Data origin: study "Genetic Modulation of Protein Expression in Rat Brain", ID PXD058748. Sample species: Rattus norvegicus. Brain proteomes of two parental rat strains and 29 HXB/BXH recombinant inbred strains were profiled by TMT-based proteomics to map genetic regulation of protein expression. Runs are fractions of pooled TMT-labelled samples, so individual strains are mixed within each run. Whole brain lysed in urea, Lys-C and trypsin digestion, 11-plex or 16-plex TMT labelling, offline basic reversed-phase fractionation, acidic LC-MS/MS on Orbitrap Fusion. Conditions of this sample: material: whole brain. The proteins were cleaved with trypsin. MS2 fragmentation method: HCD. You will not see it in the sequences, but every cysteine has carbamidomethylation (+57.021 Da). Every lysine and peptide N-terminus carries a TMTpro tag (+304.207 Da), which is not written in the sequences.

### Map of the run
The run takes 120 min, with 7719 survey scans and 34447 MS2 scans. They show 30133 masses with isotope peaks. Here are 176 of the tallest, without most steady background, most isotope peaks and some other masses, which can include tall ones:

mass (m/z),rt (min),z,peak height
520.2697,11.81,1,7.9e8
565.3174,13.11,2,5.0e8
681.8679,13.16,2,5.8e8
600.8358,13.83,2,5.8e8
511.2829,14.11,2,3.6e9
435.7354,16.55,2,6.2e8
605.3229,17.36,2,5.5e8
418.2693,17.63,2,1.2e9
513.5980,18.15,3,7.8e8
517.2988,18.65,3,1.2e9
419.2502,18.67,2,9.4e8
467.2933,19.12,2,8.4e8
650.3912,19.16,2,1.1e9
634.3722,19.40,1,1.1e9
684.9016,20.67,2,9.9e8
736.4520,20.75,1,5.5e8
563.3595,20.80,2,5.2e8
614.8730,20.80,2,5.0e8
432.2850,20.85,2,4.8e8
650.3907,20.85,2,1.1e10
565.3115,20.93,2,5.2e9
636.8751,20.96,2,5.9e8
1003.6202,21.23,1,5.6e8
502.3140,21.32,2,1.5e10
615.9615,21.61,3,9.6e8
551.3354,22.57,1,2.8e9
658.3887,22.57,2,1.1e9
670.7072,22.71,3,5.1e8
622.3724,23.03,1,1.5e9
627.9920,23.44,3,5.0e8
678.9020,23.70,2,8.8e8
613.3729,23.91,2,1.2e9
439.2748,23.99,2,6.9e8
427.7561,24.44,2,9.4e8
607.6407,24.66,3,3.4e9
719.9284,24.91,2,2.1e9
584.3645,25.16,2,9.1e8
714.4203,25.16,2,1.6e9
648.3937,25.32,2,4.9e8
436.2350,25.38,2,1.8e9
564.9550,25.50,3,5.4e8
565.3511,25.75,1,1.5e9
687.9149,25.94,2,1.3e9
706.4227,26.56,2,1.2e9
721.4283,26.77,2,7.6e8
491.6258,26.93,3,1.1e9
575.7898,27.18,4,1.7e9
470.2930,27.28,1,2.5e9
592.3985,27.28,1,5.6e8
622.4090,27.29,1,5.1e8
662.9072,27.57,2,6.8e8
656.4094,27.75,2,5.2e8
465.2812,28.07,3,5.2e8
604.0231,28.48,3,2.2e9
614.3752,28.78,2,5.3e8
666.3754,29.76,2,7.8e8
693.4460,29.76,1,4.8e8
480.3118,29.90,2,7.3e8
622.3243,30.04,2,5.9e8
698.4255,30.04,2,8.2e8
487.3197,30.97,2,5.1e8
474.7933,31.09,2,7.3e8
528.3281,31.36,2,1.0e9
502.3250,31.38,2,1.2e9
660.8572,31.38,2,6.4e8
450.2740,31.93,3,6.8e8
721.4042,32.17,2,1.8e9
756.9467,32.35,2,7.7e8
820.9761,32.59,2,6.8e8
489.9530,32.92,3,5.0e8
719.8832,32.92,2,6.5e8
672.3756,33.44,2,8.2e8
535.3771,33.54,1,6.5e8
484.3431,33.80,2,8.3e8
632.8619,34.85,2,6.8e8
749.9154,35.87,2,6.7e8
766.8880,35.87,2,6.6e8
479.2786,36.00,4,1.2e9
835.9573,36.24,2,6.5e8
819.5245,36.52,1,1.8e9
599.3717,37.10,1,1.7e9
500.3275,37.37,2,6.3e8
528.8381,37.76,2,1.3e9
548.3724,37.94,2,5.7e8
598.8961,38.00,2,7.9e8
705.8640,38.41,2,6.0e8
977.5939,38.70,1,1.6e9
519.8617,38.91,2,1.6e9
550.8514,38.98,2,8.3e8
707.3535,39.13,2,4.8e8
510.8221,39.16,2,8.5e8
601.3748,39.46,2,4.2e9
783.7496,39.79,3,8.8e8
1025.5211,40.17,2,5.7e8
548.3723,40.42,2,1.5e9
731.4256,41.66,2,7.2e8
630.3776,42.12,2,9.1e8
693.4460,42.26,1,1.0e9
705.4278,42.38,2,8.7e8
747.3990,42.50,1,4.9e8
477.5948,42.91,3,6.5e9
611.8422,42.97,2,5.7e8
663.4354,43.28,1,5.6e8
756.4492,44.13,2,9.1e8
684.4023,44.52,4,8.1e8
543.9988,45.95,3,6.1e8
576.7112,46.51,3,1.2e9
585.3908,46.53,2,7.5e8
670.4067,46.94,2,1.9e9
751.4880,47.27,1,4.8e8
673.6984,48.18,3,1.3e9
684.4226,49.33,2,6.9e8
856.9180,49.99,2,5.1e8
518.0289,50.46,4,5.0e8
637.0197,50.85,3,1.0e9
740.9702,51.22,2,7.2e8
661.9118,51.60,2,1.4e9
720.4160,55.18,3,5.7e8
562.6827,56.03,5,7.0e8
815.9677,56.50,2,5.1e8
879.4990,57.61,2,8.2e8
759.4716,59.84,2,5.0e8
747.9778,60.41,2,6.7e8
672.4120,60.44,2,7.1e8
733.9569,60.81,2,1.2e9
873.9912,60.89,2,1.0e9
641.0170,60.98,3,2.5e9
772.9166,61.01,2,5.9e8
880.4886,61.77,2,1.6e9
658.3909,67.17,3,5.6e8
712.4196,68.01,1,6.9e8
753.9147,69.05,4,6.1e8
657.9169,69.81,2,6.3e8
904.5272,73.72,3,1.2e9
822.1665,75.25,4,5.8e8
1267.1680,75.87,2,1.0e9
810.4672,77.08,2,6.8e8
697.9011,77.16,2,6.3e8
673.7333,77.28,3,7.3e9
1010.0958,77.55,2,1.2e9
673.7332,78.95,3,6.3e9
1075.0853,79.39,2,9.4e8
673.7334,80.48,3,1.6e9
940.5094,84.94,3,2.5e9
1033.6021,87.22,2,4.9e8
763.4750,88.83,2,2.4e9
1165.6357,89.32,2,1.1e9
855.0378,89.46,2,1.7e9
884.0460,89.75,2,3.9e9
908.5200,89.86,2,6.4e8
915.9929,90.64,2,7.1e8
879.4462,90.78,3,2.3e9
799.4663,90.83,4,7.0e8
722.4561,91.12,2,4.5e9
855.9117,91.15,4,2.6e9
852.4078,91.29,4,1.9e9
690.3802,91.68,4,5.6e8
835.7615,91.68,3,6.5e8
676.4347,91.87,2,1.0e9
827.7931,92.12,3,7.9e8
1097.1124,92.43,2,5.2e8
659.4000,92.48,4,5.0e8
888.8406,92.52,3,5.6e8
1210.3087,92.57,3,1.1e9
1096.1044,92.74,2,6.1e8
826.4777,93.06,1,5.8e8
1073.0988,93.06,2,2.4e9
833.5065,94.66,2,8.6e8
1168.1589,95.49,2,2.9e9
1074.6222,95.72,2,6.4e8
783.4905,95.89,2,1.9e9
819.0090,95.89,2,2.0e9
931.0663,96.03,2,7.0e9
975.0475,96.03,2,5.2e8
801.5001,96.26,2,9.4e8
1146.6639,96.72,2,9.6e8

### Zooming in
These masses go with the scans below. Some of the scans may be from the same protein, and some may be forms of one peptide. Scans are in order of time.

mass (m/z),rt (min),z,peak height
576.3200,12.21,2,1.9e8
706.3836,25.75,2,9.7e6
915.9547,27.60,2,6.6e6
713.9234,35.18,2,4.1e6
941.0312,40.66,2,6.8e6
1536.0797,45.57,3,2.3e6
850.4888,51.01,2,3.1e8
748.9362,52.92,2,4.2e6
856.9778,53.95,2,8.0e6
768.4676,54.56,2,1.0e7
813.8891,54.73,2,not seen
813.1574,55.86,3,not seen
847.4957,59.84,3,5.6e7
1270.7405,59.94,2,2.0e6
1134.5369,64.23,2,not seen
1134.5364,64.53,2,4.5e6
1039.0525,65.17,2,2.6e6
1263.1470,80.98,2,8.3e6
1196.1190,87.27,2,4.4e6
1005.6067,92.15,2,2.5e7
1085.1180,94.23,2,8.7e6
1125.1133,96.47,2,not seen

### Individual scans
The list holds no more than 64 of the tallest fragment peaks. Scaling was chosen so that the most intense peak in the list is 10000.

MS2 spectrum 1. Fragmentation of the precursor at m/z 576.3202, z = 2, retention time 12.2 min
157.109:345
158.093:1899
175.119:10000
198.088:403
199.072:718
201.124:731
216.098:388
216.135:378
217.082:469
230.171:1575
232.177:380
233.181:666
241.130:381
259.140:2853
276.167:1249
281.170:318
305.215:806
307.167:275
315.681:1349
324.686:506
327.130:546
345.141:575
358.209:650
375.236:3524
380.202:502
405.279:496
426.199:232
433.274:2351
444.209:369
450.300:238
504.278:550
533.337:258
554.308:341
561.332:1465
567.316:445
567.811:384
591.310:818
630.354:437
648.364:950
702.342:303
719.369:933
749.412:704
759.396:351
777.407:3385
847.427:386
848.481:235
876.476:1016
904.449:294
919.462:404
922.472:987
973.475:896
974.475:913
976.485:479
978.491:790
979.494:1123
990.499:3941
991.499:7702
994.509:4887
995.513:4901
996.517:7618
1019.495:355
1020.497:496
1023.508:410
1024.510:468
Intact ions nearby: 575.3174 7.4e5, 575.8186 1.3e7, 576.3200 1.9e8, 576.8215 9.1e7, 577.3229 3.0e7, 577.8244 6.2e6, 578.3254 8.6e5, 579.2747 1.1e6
Peak assignments: y1 = 175.119; y3 = 375.236; b4 = 777.407; b1 = 433.274; y1-NH3 = 158.093; b2 = 561.332; b3 = 648.364; y6 = 719.369; y5 = 591.310; intact tag = 305.215; a4 = 749.412; y3-NH3 = 358.209; QSE internal = 345.141; y4 = 504.278; QSE-H2O internal = 327.130; a1 = 405.279; precursor-H2O²⁺ = 567.316; b3-H2O = 630.354; precursor-NH3²⁺ = 567.811; b4-H2O = 759.396; y1-H2O = 157.109; y6-NH3 = 702.342; a2 = 533.337
Best candidate: QQSESLR (prob. 0.95)
Protein: Cation channel sperm-associated protein 2 (Catsper2, Q6AXP6)

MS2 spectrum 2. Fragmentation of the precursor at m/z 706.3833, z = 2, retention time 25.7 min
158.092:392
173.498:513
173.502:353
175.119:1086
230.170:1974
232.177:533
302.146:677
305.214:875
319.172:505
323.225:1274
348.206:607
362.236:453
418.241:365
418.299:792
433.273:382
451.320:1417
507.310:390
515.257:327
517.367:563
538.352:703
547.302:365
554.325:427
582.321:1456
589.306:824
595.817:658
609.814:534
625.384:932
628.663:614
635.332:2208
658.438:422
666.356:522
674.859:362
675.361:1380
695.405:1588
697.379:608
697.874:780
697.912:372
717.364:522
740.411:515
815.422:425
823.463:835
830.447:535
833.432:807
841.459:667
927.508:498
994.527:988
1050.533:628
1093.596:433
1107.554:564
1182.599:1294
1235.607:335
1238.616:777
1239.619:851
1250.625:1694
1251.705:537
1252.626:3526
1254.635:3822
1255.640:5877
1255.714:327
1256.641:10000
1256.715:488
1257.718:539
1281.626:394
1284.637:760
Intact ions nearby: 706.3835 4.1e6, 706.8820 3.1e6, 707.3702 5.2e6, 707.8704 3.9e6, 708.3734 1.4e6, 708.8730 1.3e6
Peak assignments: b4 = 695.405; b3 = 582.321; y1 = 175.119; b7 = 994.527; intact tag = 305.214; b5 = 823.463; y6 = 589.306; precursor-NH3²⁺ = 697.874; y3-NH3 = 302.146; y10 = 1050.533; precursor-H2O²⁺ = 697.379; y8 = 830.447; y7 = 717.364; y3 = 319.172; b1 = 362.236; b8 = 1093.596; a3 = 554.325; y1-NH3 = 158.092; y4 = 418.241; y5-NH3 = 515.257
Best candidate: GGYLQGNVSGR (prob. 0.99)
Protein: Solute carrier family 7 member 11 (Slc7a11, A0ABK0LY33)

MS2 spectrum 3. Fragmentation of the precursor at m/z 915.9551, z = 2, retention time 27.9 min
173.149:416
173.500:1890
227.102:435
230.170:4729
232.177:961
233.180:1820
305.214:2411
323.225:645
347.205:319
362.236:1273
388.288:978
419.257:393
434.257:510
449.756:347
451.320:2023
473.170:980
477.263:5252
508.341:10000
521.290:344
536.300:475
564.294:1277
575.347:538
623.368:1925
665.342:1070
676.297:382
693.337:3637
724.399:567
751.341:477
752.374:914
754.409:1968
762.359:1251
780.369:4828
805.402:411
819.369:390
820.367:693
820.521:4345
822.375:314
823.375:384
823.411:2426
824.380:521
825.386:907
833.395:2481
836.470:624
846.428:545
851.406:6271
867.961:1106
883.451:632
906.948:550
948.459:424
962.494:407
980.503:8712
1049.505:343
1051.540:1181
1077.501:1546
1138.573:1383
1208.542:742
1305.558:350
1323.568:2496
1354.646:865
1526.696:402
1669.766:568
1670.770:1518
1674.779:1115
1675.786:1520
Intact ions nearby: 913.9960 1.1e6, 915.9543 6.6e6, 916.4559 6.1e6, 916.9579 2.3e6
Peak assignments: y2 = 508.341; y6 = 980.503; b6 = 851.406; b2 = 477.263; b5 = 780.369; b4 = 693.337; b10 = 1323.568; b6-H2O = 833.395; a6 = 823.411; intact tag = 305.214; y1 = 451.320; y4 = 754.409; y3 = 623.368; b8 = 1077.501; y8 = 1138.573; b3 = 564.294; b1 = 362.236; b5-H2O = 762.359; y7 = 1051.540; a4 = 665.342; PEMD internal = 473.170; a5 = 752.374; y10 = 1354.646; b9 = 1208.542; y5 = 883.451; precursor-H2O²⁺ = 906.948; a3 = 536.300; PE internal = 227.102; b7 = 948.459; y6-H2O = 962.494; b10-H2O = 1305.558; a8 = 1049.505
Best candidate: GDSESAPEMDGK (prob. 0.99)
Protein: TP53-binding protein 1 (Tp53bp1, F1M842)

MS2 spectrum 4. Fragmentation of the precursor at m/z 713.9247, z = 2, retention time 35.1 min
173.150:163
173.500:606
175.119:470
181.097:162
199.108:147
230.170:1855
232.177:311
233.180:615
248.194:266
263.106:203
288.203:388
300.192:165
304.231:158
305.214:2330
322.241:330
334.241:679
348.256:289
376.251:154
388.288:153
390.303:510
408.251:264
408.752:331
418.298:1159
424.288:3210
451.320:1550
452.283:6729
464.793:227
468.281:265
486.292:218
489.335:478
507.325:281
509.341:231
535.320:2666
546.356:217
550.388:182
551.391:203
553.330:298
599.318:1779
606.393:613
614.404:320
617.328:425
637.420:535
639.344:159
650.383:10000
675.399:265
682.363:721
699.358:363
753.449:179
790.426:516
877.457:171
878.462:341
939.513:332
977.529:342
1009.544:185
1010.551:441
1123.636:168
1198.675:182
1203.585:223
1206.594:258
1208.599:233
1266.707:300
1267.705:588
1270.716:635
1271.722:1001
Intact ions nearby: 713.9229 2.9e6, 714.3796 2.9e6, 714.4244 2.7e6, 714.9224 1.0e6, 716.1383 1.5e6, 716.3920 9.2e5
Peak assignments: intact tag = 305.214; y1 = 451.320; b1 = 418.298; y3 = 637.420; b5 = 790.426; a1 = 390.303; b2 = 489.335; b4 = 675.399; b3 = 546.356; y7 = 1009.544; y2 = 550.388; b6 = 877.457
Best candidate: LAGEDSVK (prob. 0.90)
Protein: Solute carrier family 43, member 3 (Slc43a3, A0ABK0LPJ3)

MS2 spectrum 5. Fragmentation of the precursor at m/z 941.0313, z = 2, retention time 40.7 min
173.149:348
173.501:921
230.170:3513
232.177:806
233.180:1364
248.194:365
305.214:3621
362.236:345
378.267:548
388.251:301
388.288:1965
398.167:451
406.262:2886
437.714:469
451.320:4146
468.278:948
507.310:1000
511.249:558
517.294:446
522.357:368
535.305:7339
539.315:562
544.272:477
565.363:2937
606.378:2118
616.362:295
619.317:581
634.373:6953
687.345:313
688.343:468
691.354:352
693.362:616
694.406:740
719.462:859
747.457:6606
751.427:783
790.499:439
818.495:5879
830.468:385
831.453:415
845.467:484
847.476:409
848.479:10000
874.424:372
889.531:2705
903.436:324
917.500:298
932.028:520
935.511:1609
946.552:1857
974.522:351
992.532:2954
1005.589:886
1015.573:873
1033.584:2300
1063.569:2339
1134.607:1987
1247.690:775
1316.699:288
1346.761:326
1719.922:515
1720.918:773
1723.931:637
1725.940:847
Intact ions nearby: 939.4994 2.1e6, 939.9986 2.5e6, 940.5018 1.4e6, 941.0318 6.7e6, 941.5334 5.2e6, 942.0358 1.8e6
Peak assignments: y5 = 848.479; b2 = 535.305; b3 = 634.373; b4 = 747.457; b5 = 818.495; y1 = 451.320; intact tag = 305.214; y7 = 992.532; y2 = 565.363; b1 = 406.262; b6 = 889.531; y8 = 1063.569; b8 = 1033.584; a3 = 606.378; y9 = 1134.607; b7 = 946.552; y6 = 935.511; a2 = 507.310; a8 = 1005.589; b8-H2O = 1015.573; a4 = 719.462; y4 = 751.427; y10 = 1247.690; y3 = 694.406; a1 = 378.267; precursor-H2O²⁺ = 932.028; PGEN internal = 398.167; b2-H2O = 517.294; a5 = 790.499; y5-NH3 = 831.453; y5-H2O = 830.468; y7-H2O = 974.522; y11 = 1346.761; y6-H2O = 917.500; b3-H2O = 616.362; b11 = 1316.699
Best candidate: TEVLAAGSPGENK (prob. 0.99)
Protein: Metal transporter CNNM2 (Cnnm2, Q5U2P1)

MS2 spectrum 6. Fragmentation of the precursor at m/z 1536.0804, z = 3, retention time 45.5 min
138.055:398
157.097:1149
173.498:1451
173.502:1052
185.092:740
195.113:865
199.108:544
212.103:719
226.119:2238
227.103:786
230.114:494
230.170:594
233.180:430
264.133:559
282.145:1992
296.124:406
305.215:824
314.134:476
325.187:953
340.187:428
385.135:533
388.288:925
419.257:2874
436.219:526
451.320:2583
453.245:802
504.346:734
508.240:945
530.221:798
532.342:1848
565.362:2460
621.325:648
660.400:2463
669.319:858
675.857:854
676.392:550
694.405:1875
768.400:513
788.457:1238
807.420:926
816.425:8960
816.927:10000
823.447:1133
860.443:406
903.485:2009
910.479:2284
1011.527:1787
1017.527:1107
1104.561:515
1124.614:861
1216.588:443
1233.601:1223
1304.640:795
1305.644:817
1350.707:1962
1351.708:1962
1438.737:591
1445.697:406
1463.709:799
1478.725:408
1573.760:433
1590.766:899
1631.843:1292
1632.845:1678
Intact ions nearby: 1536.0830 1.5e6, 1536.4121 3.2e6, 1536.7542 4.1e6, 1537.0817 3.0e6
Peak assignments: y12²⁺ 13C = 816.927; y12²⁺ = 816.425; b1 = 419.257; y1 = 451.320; b3 = 660.400; y2 = 565.362; y5 = 910.479; QP internal = 226.119; b5 = 903.485; SPP internal = 282.145; y9 = 1350.707; y9 13C = 1351.708; y3 = 694.405; b2 = 532.342; y6 = 1011.527; y12 13C = 1632.845; y12 = 1631.843; b4 = 788.457; b8 = 1233.601; SP-CO internal = 157.097; y4 = 823.447; b6 = 1017.527; PQV internal = 325.187; PPSPE internal = 508.240; y12-H2O²⁺ = 807.420; b12 = 1590.766; PP internal = 195.113; y7 = 1124.614; PQVQTD internal = 669.319; y9²⁺ = 675.857; intact tag = 305.215; b9 13C = 1305.644; QPQV internal = 453.245; b9 = 1304.640; PE internal = 227.103; SP internal = 185.092; a2 = 504.346; TQ-H2O internal = 212.103; PPSPEL internal = 621.325; SPP-H2O internal = 264.133; y3-H2O = 676.392; PE-CO internal = 199.108; b7 = 1104.561; TQ internal = 230.114; SPE internal = 314.134; PEL internal = 340.187; SPE-H2O internal = 296.124
Best candidate: NIQQDNSEAGTQPQVQTDGQQTSQSPPSPELTSEENK (prob. 0.99)
Protein: Heat shock protein 105 kDa (Hsph1, Q66HA8)

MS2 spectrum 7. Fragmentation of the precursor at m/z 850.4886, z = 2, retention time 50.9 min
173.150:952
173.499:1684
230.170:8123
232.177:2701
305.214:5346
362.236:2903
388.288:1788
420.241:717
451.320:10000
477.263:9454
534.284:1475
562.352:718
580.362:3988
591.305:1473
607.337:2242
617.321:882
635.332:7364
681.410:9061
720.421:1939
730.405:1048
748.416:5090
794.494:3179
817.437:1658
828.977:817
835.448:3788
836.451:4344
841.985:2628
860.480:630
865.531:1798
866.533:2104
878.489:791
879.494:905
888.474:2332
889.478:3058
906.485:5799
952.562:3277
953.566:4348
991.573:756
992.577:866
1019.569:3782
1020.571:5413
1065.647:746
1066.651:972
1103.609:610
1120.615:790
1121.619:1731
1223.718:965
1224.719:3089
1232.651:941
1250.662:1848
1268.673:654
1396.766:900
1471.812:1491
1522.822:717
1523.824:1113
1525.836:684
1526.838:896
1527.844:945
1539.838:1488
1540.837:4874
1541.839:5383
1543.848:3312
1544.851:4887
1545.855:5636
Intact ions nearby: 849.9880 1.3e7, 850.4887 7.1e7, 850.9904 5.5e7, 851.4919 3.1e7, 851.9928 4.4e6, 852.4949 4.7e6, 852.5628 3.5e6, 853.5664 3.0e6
Peak assignments: y1 = 451.320; b2 = 477.263; y3 = 681.410; b4 = 635.332; b7 = 906.485; intact tag = 305.214; b5 = 748.416; y2 = 580.362; b6 = 835.448; b8 = 1019.569; y6 = 952.562; y4 = 794.494; b1 = 362.236; b7-H2O = 888.474; a4 = 607.337; a5 = 720.421; y5 = 865.531; b6-H2O = 817.437; b3 = 534.284; b5-H2O = 730.405; y7 13C = 1066.651; y9 = 1223.718; b4-H2O = 617.321; a8 13C = 992.577; a7 = 878.489; b9 = 1120.615; a8 = 991.573; y7 = 1065.647; y2-H2O = 562.352
Best candidate: GDGTISAITEK (prob. 0.99)
Protein: Sodium- and chloride-dependent GABA transporter 3 (Slc6a11, P31647)

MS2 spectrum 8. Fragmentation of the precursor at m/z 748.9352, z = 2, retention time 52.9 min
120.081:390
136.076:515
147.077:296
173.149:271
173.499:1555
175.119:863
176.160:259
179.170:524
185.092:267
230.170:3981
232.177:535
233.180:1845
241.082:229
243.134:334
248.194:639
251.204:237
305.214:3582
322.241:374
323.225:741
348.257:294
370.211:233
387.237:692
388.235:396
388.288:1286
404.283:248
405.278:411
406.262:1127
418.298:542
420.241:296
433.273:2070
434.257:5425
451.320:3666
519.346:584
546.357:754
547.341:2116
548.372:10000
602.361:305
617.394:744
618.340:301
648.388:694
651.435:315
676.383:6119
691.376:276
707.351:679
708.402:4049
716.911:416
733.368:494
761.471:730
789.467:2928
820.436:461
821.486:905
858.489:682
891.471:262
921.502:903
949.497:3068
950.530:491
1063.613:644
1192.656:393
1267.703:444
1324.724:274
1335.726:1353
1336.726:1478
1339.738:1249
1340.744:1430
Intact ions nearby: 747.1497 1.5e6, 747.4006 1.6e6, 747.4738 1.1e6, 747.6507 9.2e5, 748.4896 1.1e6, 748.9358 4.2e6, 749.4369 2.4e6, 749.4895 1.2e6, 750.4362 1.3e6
Peak assignments: y2 = 548.372; b3 = 676.383; b1 = 434.257; y3 = 708.402; y1 = 451.320; intact tag = 305.214; b5 = 949.497; b4 = 789.467; b2 = 547.341; a1 = 406.262; y4 = 821.486; a5 = 921.502; a4 = 761.471; a3 = 648.388; y6 = 1063.613; a2 = 519.346; y5 = 950.530; IE internal = 243.134; y3-NH3 = 691.376
Best candidate: EIEICPK (prob. 0.99)
Protein: TIAM Rac1 associated GEF 1 (Tiam1, A0ABK0LCY7)

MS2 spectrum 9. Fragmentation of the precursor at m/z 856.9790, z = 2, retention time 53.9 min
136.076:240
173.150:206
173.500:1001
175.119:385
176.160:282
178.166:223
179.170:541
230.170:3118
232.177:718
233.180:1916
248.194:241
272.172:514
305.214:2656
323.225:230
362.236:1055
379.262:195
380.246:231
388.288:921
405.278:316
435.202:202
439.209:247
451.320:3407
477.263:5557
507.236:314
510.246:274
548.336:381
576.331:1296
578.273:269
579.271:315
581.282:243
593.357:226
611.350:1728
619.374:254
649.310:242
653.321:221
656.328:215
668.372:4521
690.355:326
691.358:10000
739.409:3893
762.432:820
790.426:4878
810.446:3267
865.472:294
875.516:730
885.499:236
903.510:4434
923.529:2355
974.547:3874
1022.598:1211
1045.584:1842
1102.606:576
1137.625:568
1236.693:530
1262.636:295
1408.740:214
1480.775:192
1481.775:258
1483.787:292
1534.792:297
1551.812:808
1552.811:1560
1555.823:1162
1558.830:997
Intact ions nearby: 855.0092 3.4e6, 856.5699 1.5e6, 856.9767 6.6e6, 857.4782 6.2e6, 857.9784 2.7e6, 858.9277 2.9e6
Peak assignments: b4 = 691.358; b2 = 477.263; b5 = 790.426; y3 = 668.372; b6 = 903.510; y4 = 739.409; b7 = 974.547; y1 = 451.320; y5 = 810.446; intact tag = 305.214; y6 = 923.529; b8 = 1045.584; y2 = 611.350; b3 = 576.331; y7 = 1022.598; b1 = 362.236; a5 = 762.432; a6 = 875.516; b9 = 1102.606; y8 = 1137.625; y9 = 1236.693; a3 = 548.336; b10 = 1262.636; b6-H2O = 885.499
Best candidate: GDVDVLAAGCK (prob. 0.99)
Protein: TP53-binding protein 1 (Tp53bp1, F1M842)

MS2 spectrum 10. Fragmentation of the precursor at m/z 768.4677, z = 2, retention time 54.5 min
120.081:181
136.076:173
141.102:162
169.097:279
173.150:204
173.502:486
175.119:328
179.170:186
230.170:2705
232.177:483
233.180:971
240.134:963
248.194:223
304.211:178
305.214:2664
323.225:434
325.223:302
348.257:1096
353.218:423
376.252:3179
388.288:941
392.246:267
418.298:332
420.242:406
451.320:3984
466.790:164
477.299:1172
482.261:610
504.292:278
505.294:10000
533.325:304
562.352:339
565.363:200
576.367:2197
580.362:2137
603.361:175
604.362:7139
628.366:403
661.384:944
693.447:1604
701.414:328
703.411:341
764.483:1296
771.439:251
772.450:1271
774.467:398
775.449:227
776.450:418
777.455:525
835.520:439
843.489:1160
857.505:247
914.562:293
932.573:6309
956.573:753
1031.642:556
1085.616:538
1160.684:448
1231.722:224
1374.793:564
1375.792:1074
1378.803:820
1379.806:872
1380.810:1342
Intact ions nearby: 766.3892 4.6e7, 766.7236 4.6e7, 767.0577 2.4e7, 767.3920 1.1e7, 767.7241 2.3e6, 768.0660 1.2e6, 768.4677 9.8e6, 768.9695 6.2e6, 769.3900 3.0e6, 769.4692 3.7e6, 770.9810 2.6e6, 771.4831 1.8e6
Peak assignments: b2 = 505.294; b3 = 604.362; y6 = 932.573; y1 = 451.320; b1 = 376.252; intact tag = 305.214; a3 = 576.367; y2 = 580.362; y3 = 693.447; y4 = 764.483; b5 = 772.450; a2 = 477.299; b6 = 843.489; a1 = 348.257; PAA internal = 240.134; b7 = 956.573; PAALE internal = 482.261; y7 = 1031.642; b8 = 1085.616; y8 = 1160.684; y5 = 835.520; PAAL internal = 353.218; y2-H2O = 562.352; b4 = 701.414; y6-H2O = 914.562; PA internal = 169.097; y6²⁺ = 466.790; PA-CO internal = 141.102
Best candidate: AEVPAALEK (prob. 0.99)
Protein: Thiamine-triphosphatase (Thtpa, Q8CGV7)

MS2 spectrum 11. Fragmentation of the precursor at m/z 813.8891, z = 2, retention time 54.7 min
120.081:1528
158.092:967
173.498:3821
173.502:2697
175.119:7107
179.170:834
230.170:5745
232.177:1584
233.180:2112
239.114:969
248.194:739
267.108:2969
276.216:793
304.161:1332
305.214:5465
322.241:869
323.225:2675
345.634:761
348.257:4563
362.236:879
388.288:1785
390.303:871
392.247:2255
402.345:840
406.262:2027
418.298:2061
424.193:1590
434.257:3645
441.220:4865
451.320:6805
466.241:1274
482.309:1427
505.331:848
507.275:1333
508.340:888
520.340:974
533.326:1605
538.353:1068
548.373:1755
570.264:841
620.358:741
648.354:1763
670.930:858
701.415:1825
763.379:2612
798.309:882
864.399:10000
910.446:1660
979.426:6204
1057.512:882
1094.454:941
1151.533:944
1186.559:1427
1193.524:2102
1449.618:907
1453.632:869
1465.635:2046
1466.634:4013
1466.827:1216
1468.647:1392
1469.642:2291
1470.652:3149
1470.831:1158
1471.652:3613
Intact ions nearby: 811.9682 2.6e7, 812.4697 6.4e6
Peak assignments: y6 = 864.399; y1 = 175.119; y7 = 979.426; intact tag = 305.214; y3 = 441.220; b1 = 434.257; b4 = 763.379; y9 = 1193.524; a1 = 406.262; b3 = 648.354; b5 = 910.446; b2 = 533.326; y3-NH3 = 424.193; F immonium = 120.081; b7 = 1186.559; y2 = 304.161; y1-NH3 = 158.092; y8 = 1094.454; b6 = 1057.512; a2 = 505.331; y4 = 570.264; a3 = 620.358
Best candidate: EVDDFFEHER (prob. 0.99)
Protein: Sorting nexin (Snx32, F1LU14)

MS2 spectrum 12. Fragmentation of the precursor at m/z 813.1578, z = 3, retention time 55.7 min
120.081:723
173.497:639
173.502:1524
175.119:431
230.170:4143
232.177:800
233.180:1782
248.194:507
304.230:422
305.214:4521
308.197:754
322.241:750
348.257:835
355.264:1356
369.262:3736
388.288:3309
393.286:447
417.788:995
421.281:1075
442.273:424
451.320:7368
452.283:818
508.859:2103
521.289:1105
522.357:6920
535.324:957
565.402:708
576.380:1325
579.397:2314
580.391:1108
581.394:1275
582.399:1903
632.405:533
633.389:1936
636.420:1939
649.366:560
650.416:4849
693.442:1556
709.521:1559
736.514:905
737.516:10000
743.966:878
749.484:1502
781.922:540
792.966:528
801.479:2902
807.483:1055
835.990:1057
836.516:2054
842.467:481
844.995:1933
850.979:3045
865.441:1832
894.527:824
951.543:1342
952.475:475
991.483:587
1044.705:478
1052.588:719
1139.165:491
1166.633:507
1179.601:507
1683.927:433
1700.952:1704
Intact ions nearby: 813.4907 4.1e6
Peak assignments: b1 = 737.516; y1 = 451.320; y2 = 522.357; y3 = 650.416; intact tag = 305.214; b1²⁺ = 369.262; y13²⁺ = 850.979; b9²⁺ = 801.479; b5²⁺ = 579.397; y5 = 836.516; b6²⁺ = 636.420; y3-NH3 = 633.389; b10²⁺ = 844.995; y13 = 1700.952; a1 = 709.521; b7²⁺ = 693.442; y4 = 749.484; y6 = 951.543; PPLL internal = 421.281; b10-H2O²⁺ = 835.990; precursor-NH3³⁺ = 807.483; b2²⁺ = 417.788; PPLLN internal = 535.324; b8²⁺ = 743.966; b11²⁺ = 894.527; PPL internal = 308.197; y7 = 1052.588; PPLLNN internal = 649.366; y3-H2O = 632.405; b9-NH3²⁺ = 792.966; y8 = 1166.633; y13-NH3²⁺ = 842.467; b4 = 1044.705; y13-NH3 = 1683.927
Best candidate: KPPLLNNTDSVQAK (prob. 0.99)
Protein: Poly [ADP-ribose] polymerase 1 (Parp1, P27008)

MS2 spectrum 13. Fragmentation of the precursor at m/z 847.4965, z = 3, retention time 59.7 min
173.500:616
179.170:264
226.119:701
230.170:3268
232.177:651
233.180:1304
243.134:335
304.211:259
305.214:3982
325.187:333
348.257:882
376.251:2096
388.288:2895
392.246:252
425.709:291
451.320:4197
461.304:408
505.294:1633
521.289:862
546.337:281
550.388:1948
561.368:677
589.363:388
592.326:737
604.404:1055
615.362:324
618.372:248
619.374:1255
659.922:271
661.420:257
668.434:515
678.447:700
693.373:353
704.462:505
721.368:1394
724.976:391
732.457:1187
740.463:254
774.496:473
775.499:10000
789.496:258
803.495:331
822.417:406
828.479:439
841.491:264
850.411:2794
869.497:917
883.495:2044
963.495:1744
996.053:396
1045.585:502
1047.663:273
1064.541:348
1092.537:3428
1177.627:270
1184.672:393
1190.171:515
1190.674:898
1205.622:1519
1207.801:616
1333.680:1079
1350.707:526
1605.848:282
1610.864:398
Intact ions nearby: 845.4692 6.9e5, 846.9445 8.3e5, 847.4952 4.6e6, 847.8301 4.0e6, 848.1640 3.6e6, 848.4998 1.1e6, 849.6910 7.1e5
Peak assignments: y4 = 775.499; y1 = 451.320; intact tag = 305.214; b7 = 1092.537; b5 = 850.411; b1 = 376.251; b10²⁺ = 883.495; y2 = 550.388; b6 = 963.495; b2 = 505.294; b8 = 1205.622; b4 = 721.368; b9 = 1333.680; y5²⁺ = 604.404; a1 = 348.257; b3 = 592.326; PQ internal = 226.119; y3 = 678.447; QK internal = 561.368; y5 = 1207.801; y6²⁺ = 668.434; b13²⁺ = 1045.585; a5 = 822.417; b12²⁺ = 996.053; y7²⁺ = 724.976; a4 = 693.373; a7 = 1064.541; EL internal = 243.134; PQV internal = 325.187; EIQK internal = 803.495; y6-NH3²⁺ = 659.922; a8 = 1177.627; precursor-H2O³⁺ = 841.491; y8²⁺ = 789.496; y3-NH3 = 661.420
Best candidate: AESEELEIQKPQVK (prob. 0.99)
Protein: SRC kinase signaling inhibitor 1 (Srcin1, Q9QXY2)

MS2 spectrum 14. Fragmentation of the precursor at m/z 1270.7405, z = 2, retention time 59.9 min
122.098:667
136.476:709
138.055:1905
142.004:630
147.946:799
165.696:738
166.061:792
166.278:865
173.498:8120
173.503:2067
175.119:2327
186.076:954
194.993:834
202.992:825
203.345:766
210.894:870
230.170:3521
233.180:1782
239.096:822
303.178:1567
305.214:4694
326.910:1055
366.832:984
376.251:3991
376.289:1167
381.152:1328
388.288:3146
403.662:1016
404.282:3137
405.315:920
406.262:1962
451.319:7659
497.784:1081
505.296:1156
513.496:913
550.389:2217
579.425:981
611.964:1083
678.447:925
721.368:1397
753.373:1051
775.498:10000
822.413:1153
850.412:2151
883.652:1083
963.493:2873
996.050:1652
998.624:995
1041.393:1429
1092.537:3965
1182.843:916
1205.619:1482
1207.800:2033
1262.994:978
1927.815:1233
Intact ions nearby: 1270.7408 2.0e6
Same neutral mass as scan 13, at another charge and at about the same time. The peaks in common include that scan's b7, b8, b12²⁺, y1, y2, y3, y4 and y5.
Peak assignments: y4 = 775.498; y1 = 451.319; intact tag = 305.214; b1 = 376.251; b7 = 1092.537; b6 = 963.493; y2 = 550.389; b5 = 850.412; y5 = 1207.800; b12²⁺ = 996.050; b8 = 1205.619; b4 = 721.368; b2 = 505.296; a5 = 822.413; y3 = 678.447
Best candidate: AESEELEIQKPQVK (prob. 0.99)
Protein: SRC kinase signaling inhibitor 1 (Srcin1, Q9QXY2)

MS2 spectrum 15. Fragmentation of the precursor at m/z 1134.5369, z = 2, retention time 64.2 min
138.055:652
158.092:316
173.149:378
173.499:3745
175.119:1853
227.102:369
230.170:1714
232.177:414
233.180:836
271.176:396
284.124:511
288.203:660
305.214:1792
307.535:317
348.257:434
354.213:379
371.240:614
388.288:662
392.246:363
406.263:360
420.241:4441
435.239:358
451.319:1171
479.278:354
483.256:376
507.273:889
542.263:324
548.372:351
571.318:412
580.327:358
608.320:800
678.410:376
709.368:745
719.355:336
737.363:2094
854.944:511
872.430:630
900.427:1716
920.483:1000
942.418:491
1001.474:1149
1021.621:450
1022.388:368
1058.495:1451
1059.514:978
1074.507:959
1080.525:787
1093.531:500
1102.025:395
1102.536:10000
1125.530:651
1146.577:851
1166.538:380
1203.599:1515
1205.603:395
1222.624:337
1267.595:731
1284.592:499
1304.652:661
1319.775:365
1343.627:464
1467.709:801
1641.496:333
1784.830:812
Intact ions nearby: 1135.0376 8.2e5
Peak assignments: precursor-CH4SO²⁺ = 1102.536; b1 = 420.241; b4 = 737.363; y1 = 175.119; intact tag = 305.214; b5 = 900.427; y11-CH4SO = 1203.599; b7 = 1058.495; b6 = 1001.474; y8-CH4SO = 920.483; b2 = 507.273; y10-CH4SO = 1146.577; y16-CH4SO = 1784.830; y13-CH4SO = 1467.709; b3 = 608.320; a4 = 709.368; y11 = 1267.595; y12-CH4SO = 1304.652; y2 = 288.203; precursor-H2O²⁺ = 1125.530; a5 = 872.430; y3-CH4SO = 371.240; GPE internal = 284.124; b9 = 1284.592; y5-CH4SO = 571.318; y2-NH3 = 271.176; a1 = 392.246; a3 = 580.327; y3 = 435.239; a2 = 479.278; b4-H2O = 719.355; y1-NH3 = 158.092
Best candidate: DSTEYTGPESYVAEM[+15.9949]IR (prob. 0.99)
Protein: Inositol 1,4,5-trisphosphate-gated calcium channel ITPR1 (Itpr1, P29994)

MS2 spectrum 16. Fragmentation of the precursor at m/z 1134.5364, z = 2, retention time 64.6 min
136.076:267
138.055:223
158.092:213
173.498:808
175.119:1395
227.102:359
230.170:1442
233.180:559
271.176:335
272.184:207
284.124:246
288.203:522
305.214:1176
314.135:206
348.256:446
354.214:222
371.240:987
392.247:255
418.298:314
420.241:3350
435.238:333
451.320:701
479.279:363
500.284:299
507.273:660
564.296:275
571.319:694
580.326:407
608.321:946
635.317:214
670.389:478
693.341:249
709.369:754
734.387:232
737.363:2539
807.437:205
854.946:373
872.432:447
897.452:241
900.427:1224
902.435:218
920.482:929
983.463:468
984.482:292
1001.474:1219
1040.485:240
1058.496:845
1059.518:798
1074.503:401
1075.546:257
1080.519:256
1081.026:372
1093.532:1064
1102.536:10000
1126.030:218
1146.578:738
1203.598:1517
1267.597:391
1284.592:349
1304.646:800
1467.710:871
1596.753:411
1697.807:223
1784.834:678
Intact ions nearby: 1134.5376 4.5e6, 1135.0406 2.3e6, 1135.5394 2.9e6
The same precursor as scan 15 and at about the same time. The peaks in common include that scan's b5, b6, b7, b9, y1, y2, y3 and y11.
Peak assignments: precursor-CH4SO²⁺ = 1102.536; b1 = 420.241; b4 = 737.363; y11-CH4SO = 1203.598; y1 = 175.119; b5 = 900.427; b6 = 1001.474; intact tag = 305.214; y3-CH4SO = 371.240; b3 = 608.321; y8-CH4SO = 920.482; y13-CH4SO = 1467.710; b7 = 1058.496; y12-CH4SO = 1304.646; a4 = 709.369; y10-CH4SO = 1146.578; y5-CH4SO = 571.319; y16-CH4SO = 1784.834; b2 = 507.273; y2 = 288.203; y6-CH4SO = 670.389; b6-H2O = 983.463; a5 = 872.432; y14-CH4SO = 1596.753; a3 = 580.326; y11 = 1267.597; a2 = 479.279; b9 = 1284.592; y2-NH3 = 271.176; y3 = 435.238; y4-CH4SO = 500.284; y8 = 984.482; Y immonium = 136.076; a1 = 392.247; GPE internal = 284.124; y7 = 897.452; b7-H2O = 1040.485; y6 = 734.387; y15-CH4SO = 1697.807; precursor-NH3²⁺ = 1126.030; y5 = 635.317; y1-NH3 = 158.092; PES internal = 314.135
Best candidate: DSTEYTGPESYVAEM[+15.9949]IR (prob. 0.99)
Protein: Inositol 1,4,5-trisphosphate-gated calcium channel ITPR1 (Itpr1, P29994)

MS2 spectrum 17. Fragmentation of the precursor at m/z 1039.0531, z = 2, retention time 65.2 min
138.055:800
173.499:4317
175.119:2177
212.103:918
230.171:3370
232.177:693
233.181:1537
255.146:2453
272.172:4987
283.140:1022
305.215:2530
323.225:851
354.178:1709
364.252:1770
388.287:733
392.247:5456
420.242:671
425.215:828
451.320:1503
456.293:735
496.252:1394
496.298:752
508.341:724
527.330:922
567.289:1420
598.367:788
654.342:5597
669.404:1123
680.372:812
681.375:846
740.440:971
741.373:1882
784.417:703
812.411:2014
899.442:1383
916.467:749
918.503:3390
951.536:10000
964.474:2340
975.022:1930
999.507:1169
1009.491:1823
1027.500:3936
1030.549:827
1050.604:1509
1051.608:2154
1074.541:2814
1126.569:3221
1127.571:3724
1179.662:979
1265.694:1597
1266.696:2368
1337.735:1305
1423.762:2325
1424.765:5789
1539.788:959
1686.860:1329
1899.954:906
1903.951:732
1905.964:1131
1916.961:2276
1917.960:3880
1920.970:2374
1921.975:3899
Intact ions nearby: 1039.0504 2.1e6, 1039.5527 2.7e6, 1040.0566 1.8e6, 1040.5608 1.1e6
Peak assignments: y10 = 951.536; b3 = 654.342; b1 = 392.247; y2 = 272.172; b7 = 1027.500; b8 13C = 1127.571; b8 = 1126.569; intact tag = 305.215; y2-NH3 = 255.146; y13 13C = 1266.696; y15 = 1423.762; y1 = 175.119; b5 = 812.411; b4 = 741.373; b7-H2O = 1009.491; a1 = 364.252; PNAA internal = 354.178; y13 = 1265.694; y11 = 1050.604; PNAAAA internal = 496.252; b6 = 899.442; a7 = 999.507; y7 = 669.404; PNA internal = 283.140; y8 = 740.440; y5 = 527.330; PN internal = 212.103; PNAAA internal = 425.215; precursor-NH3²⁺ = 1030.549; y6 = 598.367; y4 = 456.293; a5 = 784.417
Best candidate: SFDSASQVPNAAAAAIPR (prob. 0.99)
Protein: Cytospin-A (Specc1l, Q2KN99)

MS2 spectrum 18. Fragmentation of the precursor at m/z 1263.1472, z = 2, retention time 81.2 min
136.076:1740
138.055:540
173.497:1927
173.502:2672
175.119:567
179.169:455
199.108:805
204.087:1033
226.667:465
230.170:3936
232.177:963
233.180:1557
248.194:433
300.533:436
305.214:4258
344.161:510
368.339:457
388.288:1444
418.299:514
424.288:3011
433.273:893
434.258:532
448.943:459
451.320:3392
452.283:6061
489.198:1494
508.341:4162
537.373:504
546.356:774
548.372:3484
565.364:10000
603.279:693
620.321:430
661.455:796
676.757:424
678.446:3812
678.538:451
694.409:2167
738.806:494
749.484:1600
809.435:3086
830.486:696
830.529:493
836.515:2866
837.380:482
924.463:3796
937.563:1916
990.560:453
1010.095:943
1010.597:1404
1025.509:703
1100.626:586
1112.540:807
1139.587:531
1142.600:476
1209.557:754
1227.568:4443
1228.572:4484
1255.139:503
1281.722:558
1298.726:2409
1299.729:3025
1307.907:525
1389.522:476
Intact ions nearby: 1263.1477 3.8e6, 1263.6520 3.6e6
Peak assignments: b2 = 565.364; b1 = 452.283; b8 13C = 1228.572; b8 = 1227.568; intact tag = 305.214; y2 = 508.341; y4 = 678.446; b5 = 924.463; y1 = 451.320; b4 = 809.435; y10 13C = 1299.729; a1 = 424.288; y6 = 836.515; y10 = 1298.726; b3 = 694.409; y7 = 937.563; Y immonium = 136.076; y5 = 749.484; b7 = 1112.540; PT internal = 199.108; b8-H2O = 1209.557; b6 = 1025.509; y8 = 1100.626; a2 = 537.373
Best candidate: FLEDDTSDPTYTSALGGK (prob. 0.99)
Protein: receptor protein-tyrosine kinase (Ephb2, F1MAJ0)

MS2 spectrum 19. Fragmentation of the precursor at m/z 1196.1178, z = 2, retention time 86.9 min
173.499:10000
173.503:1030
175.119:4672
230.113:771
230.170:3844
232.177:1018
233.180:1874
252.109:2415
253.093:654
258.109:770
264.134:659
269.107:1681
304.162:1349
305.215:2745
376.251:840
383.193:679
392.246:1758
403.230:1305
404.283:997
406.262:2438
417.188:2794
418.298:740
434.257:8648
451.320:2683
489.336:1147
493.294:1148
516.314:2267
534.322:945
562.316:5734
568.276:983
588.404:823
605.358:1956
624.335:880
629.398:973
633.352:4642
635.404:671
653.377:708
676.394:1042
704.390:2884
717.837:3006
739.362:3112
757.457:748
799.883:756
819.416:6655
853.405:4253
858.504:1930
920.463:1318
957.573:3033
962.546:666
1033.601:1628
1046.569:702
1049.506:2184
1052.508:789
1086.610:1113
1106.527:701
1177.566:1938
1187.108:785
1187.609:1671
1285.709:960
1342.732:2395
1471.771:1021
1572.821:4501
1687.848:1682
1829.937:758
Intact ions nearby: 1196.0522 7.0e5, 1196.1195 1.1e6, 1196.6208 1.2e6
Peak assignments: b1 = 434.257; b5 = 819.416; b2 = 562.316; y1 = 175.119; b3 = 633.352; y14 = 1572.821; y8 = 957.573; b4 = 704.390; intact tag = 305.215; a1 = 406.262; y12 = 1342.732; y4 = 516.314; b7 = 1049.506; a3 = 605.358; b9 = 1177.566; y7 = 858.504; y15 = 1687.848; precursor-NH3²⁺ = 1187.609; y2 = 304.162; b6 = 920.463; y3 = 403.230; y9 = 1086.610; a4 = 676.394; y13 = 1471.771; y5 = 629.398; y11 = 1285.709; a2 = 534.322; precursor-H2O²⁺ = 1187.108; TQ internal = 230.113; QE internal = 258.109; y17 = 1829.937; y6 = 757.457; b8 = 1106.527
Best candidate: EQAADTEGAQEVTQLLVER (prob. 0.99)
Protein: AP-3 complex subunit delta-1 (Ap3d1, F7F0K5)

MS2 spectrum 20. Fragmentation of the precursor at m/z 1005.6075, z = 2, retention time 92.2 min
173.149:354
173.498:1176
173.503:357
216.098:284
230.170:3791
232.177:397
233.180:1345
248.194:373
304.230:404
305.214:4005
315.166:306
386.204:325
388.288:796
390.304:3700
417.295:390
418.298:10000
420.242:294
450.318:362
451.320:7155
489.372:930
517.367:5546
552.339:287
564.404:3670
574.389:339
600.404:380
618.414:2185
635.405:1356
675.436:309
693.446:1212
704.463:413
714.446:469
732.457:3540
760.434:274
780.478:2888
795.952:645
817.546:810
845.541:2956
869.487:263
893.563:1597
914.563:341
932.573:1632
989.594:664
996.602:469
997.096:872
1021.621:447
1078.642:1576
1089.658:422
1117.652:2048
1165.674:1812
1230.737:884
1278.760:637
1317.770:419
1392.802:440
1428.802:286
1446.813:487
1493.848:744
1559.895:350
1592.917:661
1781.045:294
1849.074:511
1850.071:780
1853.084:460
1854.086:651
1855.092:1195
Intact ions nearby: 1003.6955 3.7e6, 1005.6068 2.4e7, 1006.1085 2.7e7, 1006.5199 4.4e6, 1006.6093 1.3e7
Peak assignments: b1 = 418.298; y1 = 451.320; b2 = 517.367; intact tag = 305.214; a1 = 390.304; y2 = 564.404; b4 = 732.457; b5 = 845.541; y4 = 780.478; b3 = 618.414; b8 = 1117.652; y8 = 1165.674; b6 = 932.573; y5 = 893.563; y7 = 1078.642; y3 = 693.446; a2 = 489.372; b9 = 1230.737; precursor-NH3²⁺ = 997.096; a5 = 817.546; y11 = 1493.848; b7 = 989.594; y12 = 1592.917; y9 = 1278.760; b11 = 1446.813; b4-H2O = 714.446; precursor-H2O²⁺ = 996.602; y6 = 1021.621; y10 = 1392.802; a8 = 1089.658; b10 = 1317.770; a4 = 704.463; b3-H2O = 600.404; b12 = 1559.895; b6-H2O = 914.563; LSGQ internal = 386.204; y3-H2O = 675.436; VTN internal = 315.166; b11-H2O = 1428.802; TN internal = 216.098
Best candidate: LVTNLSGQLSELK (prob. 0.99)
Protein: Inositol 1,4,5-trisphosphate-gated calcium channel ITPR1 (Itpr1, P29994)

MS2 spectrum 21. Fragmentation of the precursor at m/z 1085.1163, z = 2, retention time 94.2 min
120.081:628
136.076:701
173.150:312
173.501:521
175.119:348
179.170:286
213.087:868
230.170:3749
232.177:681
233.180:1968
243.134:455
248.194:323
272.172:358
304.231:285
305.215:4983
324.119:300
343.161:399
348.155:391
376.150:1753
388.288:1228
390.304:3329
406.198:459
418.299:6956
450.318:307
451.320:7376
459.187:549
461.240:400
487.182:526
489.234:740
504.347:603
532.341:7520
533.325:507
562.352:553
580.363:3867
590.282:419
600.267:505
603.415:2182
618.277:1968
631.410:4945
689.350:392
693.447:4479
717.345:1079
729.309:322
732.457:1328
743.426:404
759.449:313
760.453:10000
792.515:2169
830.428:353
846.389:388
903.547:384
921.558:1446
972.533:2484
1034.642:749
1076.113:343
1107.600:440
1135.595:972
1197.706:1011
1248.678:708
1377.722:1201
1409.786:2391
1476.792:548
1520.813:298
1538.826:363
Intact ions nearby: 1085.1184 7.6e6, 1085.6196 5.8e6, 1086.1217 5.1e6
Peak assignments: b4 = 760.453; b2 = 532.341; y1 = 451.320; b1 = 418.299; intact tag = 305.215; b3 = 631.410; y3 = 693.447; y2 = 580.363; a1 = 390.304; b6 = 972.533; y9 = 1409.786; a3 = 603.415; y4 = 792.515; PDYLE internal = 618.277; PDY internal = 376.150; y5 = 921.558; a4 = 732.457; b9 = 1377.722; PDYLEV internal = 717.345; y7 = 1197.706; b7 = 1135.595; PD internal = 213.087; y6 = 1034.642; PDYL internal = 489.234; b8 = 1248.678; Y immonium = 136.076; a2 = 504.347; y2-H2O = 562.352; b10 = 1476.792; YLE internal = 406.198; LE internal = 243.134; a7 = 1107.600; b4-NH3 = 743.426; NVE internal = 343.161; y5-H2O = 903.547; y10 = 1538.826; precursor-H2O²⁺ = 1076.113; y10-H2O = 1520.813
Best candidate: LNVEPDYLEVLEK (prob. 0.99)
Protein: SLIT and NTRK-like family, member 5 (Slitrk5, M0R9U3)

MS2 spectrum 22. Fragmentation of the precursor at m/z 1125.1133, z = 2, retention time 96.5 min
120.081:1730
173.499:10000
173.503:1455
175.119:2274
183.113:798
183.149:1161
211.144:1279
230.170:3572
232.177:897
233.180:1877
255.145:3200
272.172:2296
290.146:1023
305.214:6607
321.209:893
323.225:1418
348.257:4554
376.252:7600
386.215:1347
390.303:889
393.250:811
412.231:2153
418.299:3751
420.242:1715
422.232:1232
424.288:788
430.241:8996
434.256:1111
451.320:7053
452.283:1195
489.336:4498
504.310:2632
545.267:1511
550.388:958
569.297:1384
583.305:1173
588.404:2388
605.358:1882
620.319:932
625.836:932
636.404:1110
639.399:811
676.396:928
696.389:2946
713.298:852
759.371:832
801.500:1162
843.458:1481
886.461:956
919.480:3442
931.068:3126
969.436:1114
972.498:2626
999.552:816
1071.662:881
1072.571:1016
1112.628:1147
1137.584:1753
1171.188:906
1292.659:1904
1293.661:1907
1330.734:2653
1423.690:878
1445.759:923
Peak assignments: y4 = 430.241; b1 = 376.252; intact tag = 305.214; a1 = 348.257; b6 = 919.480; y2-NH3 = 255.145; y12 = 1330.734; b2 = 504.310; y2 = 272.172; y1 = 175.119; y4-H2O = 412.231; b3 = 605.358; b8 = 1137.584; F immonium = 120.081; y5 = 545.267; y10 = 1112.628; y8 = 886.461; b4 = 676.396; y13 = 1445.759; y9 = 999.552
Best candidate: AQTAQDFAIIVLEDGTPR (prob. 0.99)
Protein: Cell adhesion molecule DSCAML1 (Dscaml1, D3ZPL7)

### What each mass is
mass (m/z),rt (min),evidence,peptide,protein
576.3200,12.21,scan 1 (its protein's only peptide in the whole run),QQSESLR,Catsper2 (rests on one peptide)
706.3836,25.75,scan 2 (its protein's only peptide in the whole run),GGYLQGNVSGR,Slc7a11 (rests on one peptide)
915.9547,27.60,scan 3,GDSESAPEMDGK,Tp53bp1
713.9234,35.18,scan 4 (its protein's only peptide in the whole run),LAGEDSVK,Slc43a3 (rests on one peptide)
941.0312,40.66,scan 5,TEVLAAGSPGENK,Cnnm2
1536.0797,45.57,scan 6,NIQQDNSEAGTQPQVQTDGQQTSQSPPSPELTSEENK,Hsph1
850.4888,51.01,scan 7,GDGTISAITEK,Slc6a11
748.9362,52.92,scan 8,EIEICPK,Tiam1
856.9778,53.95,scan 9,GDVDVLAAGCK,Tp53bp1
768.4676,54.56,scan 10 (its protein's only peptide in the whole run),AEVPAALEK,Thtpa (rests on one peptide)
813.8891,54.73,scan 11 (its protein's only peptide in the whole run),EVDDFFEHER,Snx32 (rests on one peptide)
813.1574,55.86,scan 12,KPPLLNNTDSVQAK,Parp1
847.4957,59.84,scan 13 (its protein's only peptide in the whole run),AESEELEIQKPQVK,Srcin1 (rests on one peptide)
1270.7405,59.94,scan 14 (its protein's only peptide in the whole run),AESEELEIQKPQVK,Srcin1 (rests on one peptide)
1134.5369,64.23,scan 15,DSTEYTGPESYVAEM[+15.9949]IR,Itpr1
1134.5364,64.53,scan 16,DSTEYTGPESYVAEM[+15.9949]IR,Itpr1
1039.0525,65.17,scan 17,SFDSASQVPNAAAAAIPR,Specc1l
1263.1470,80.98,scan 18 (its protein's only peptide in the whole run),FLEDDTSDPTYTSALGGK,Ephb2 (rests on one peptide)
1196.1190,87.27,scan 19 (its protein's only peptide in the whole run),EQAADTEGAQEVTQLLVER,Ap3d1 (rests on one peptide)
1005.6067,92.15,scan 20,LVTNLSGQLSELK,Itpr1
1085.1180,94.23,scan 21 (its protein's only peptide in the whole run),LNVEPDYLEVLEK,Slitrk5 (rests on one peptide)
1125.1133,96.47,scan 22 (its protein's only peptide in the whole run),AQTAQDFAIIVLEDGTPR,Dscaml1 (rests on one peptide)

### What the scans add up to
- Scans 3 and 9: 2 peptides of TP53-binding protein 1 (Tp53bp1, F1M842). These scans cover residues 596-606 and 972-983 of its 1972 residues.
- Scans 15, 16 and 20: 2 peptides of Inositol 1,4,5-trisphosphate-gated calcium channel ITPR1 (Itpr1, P29994). These scans cover residues 2652-2668 and 2708-2720 of its 2750 residues.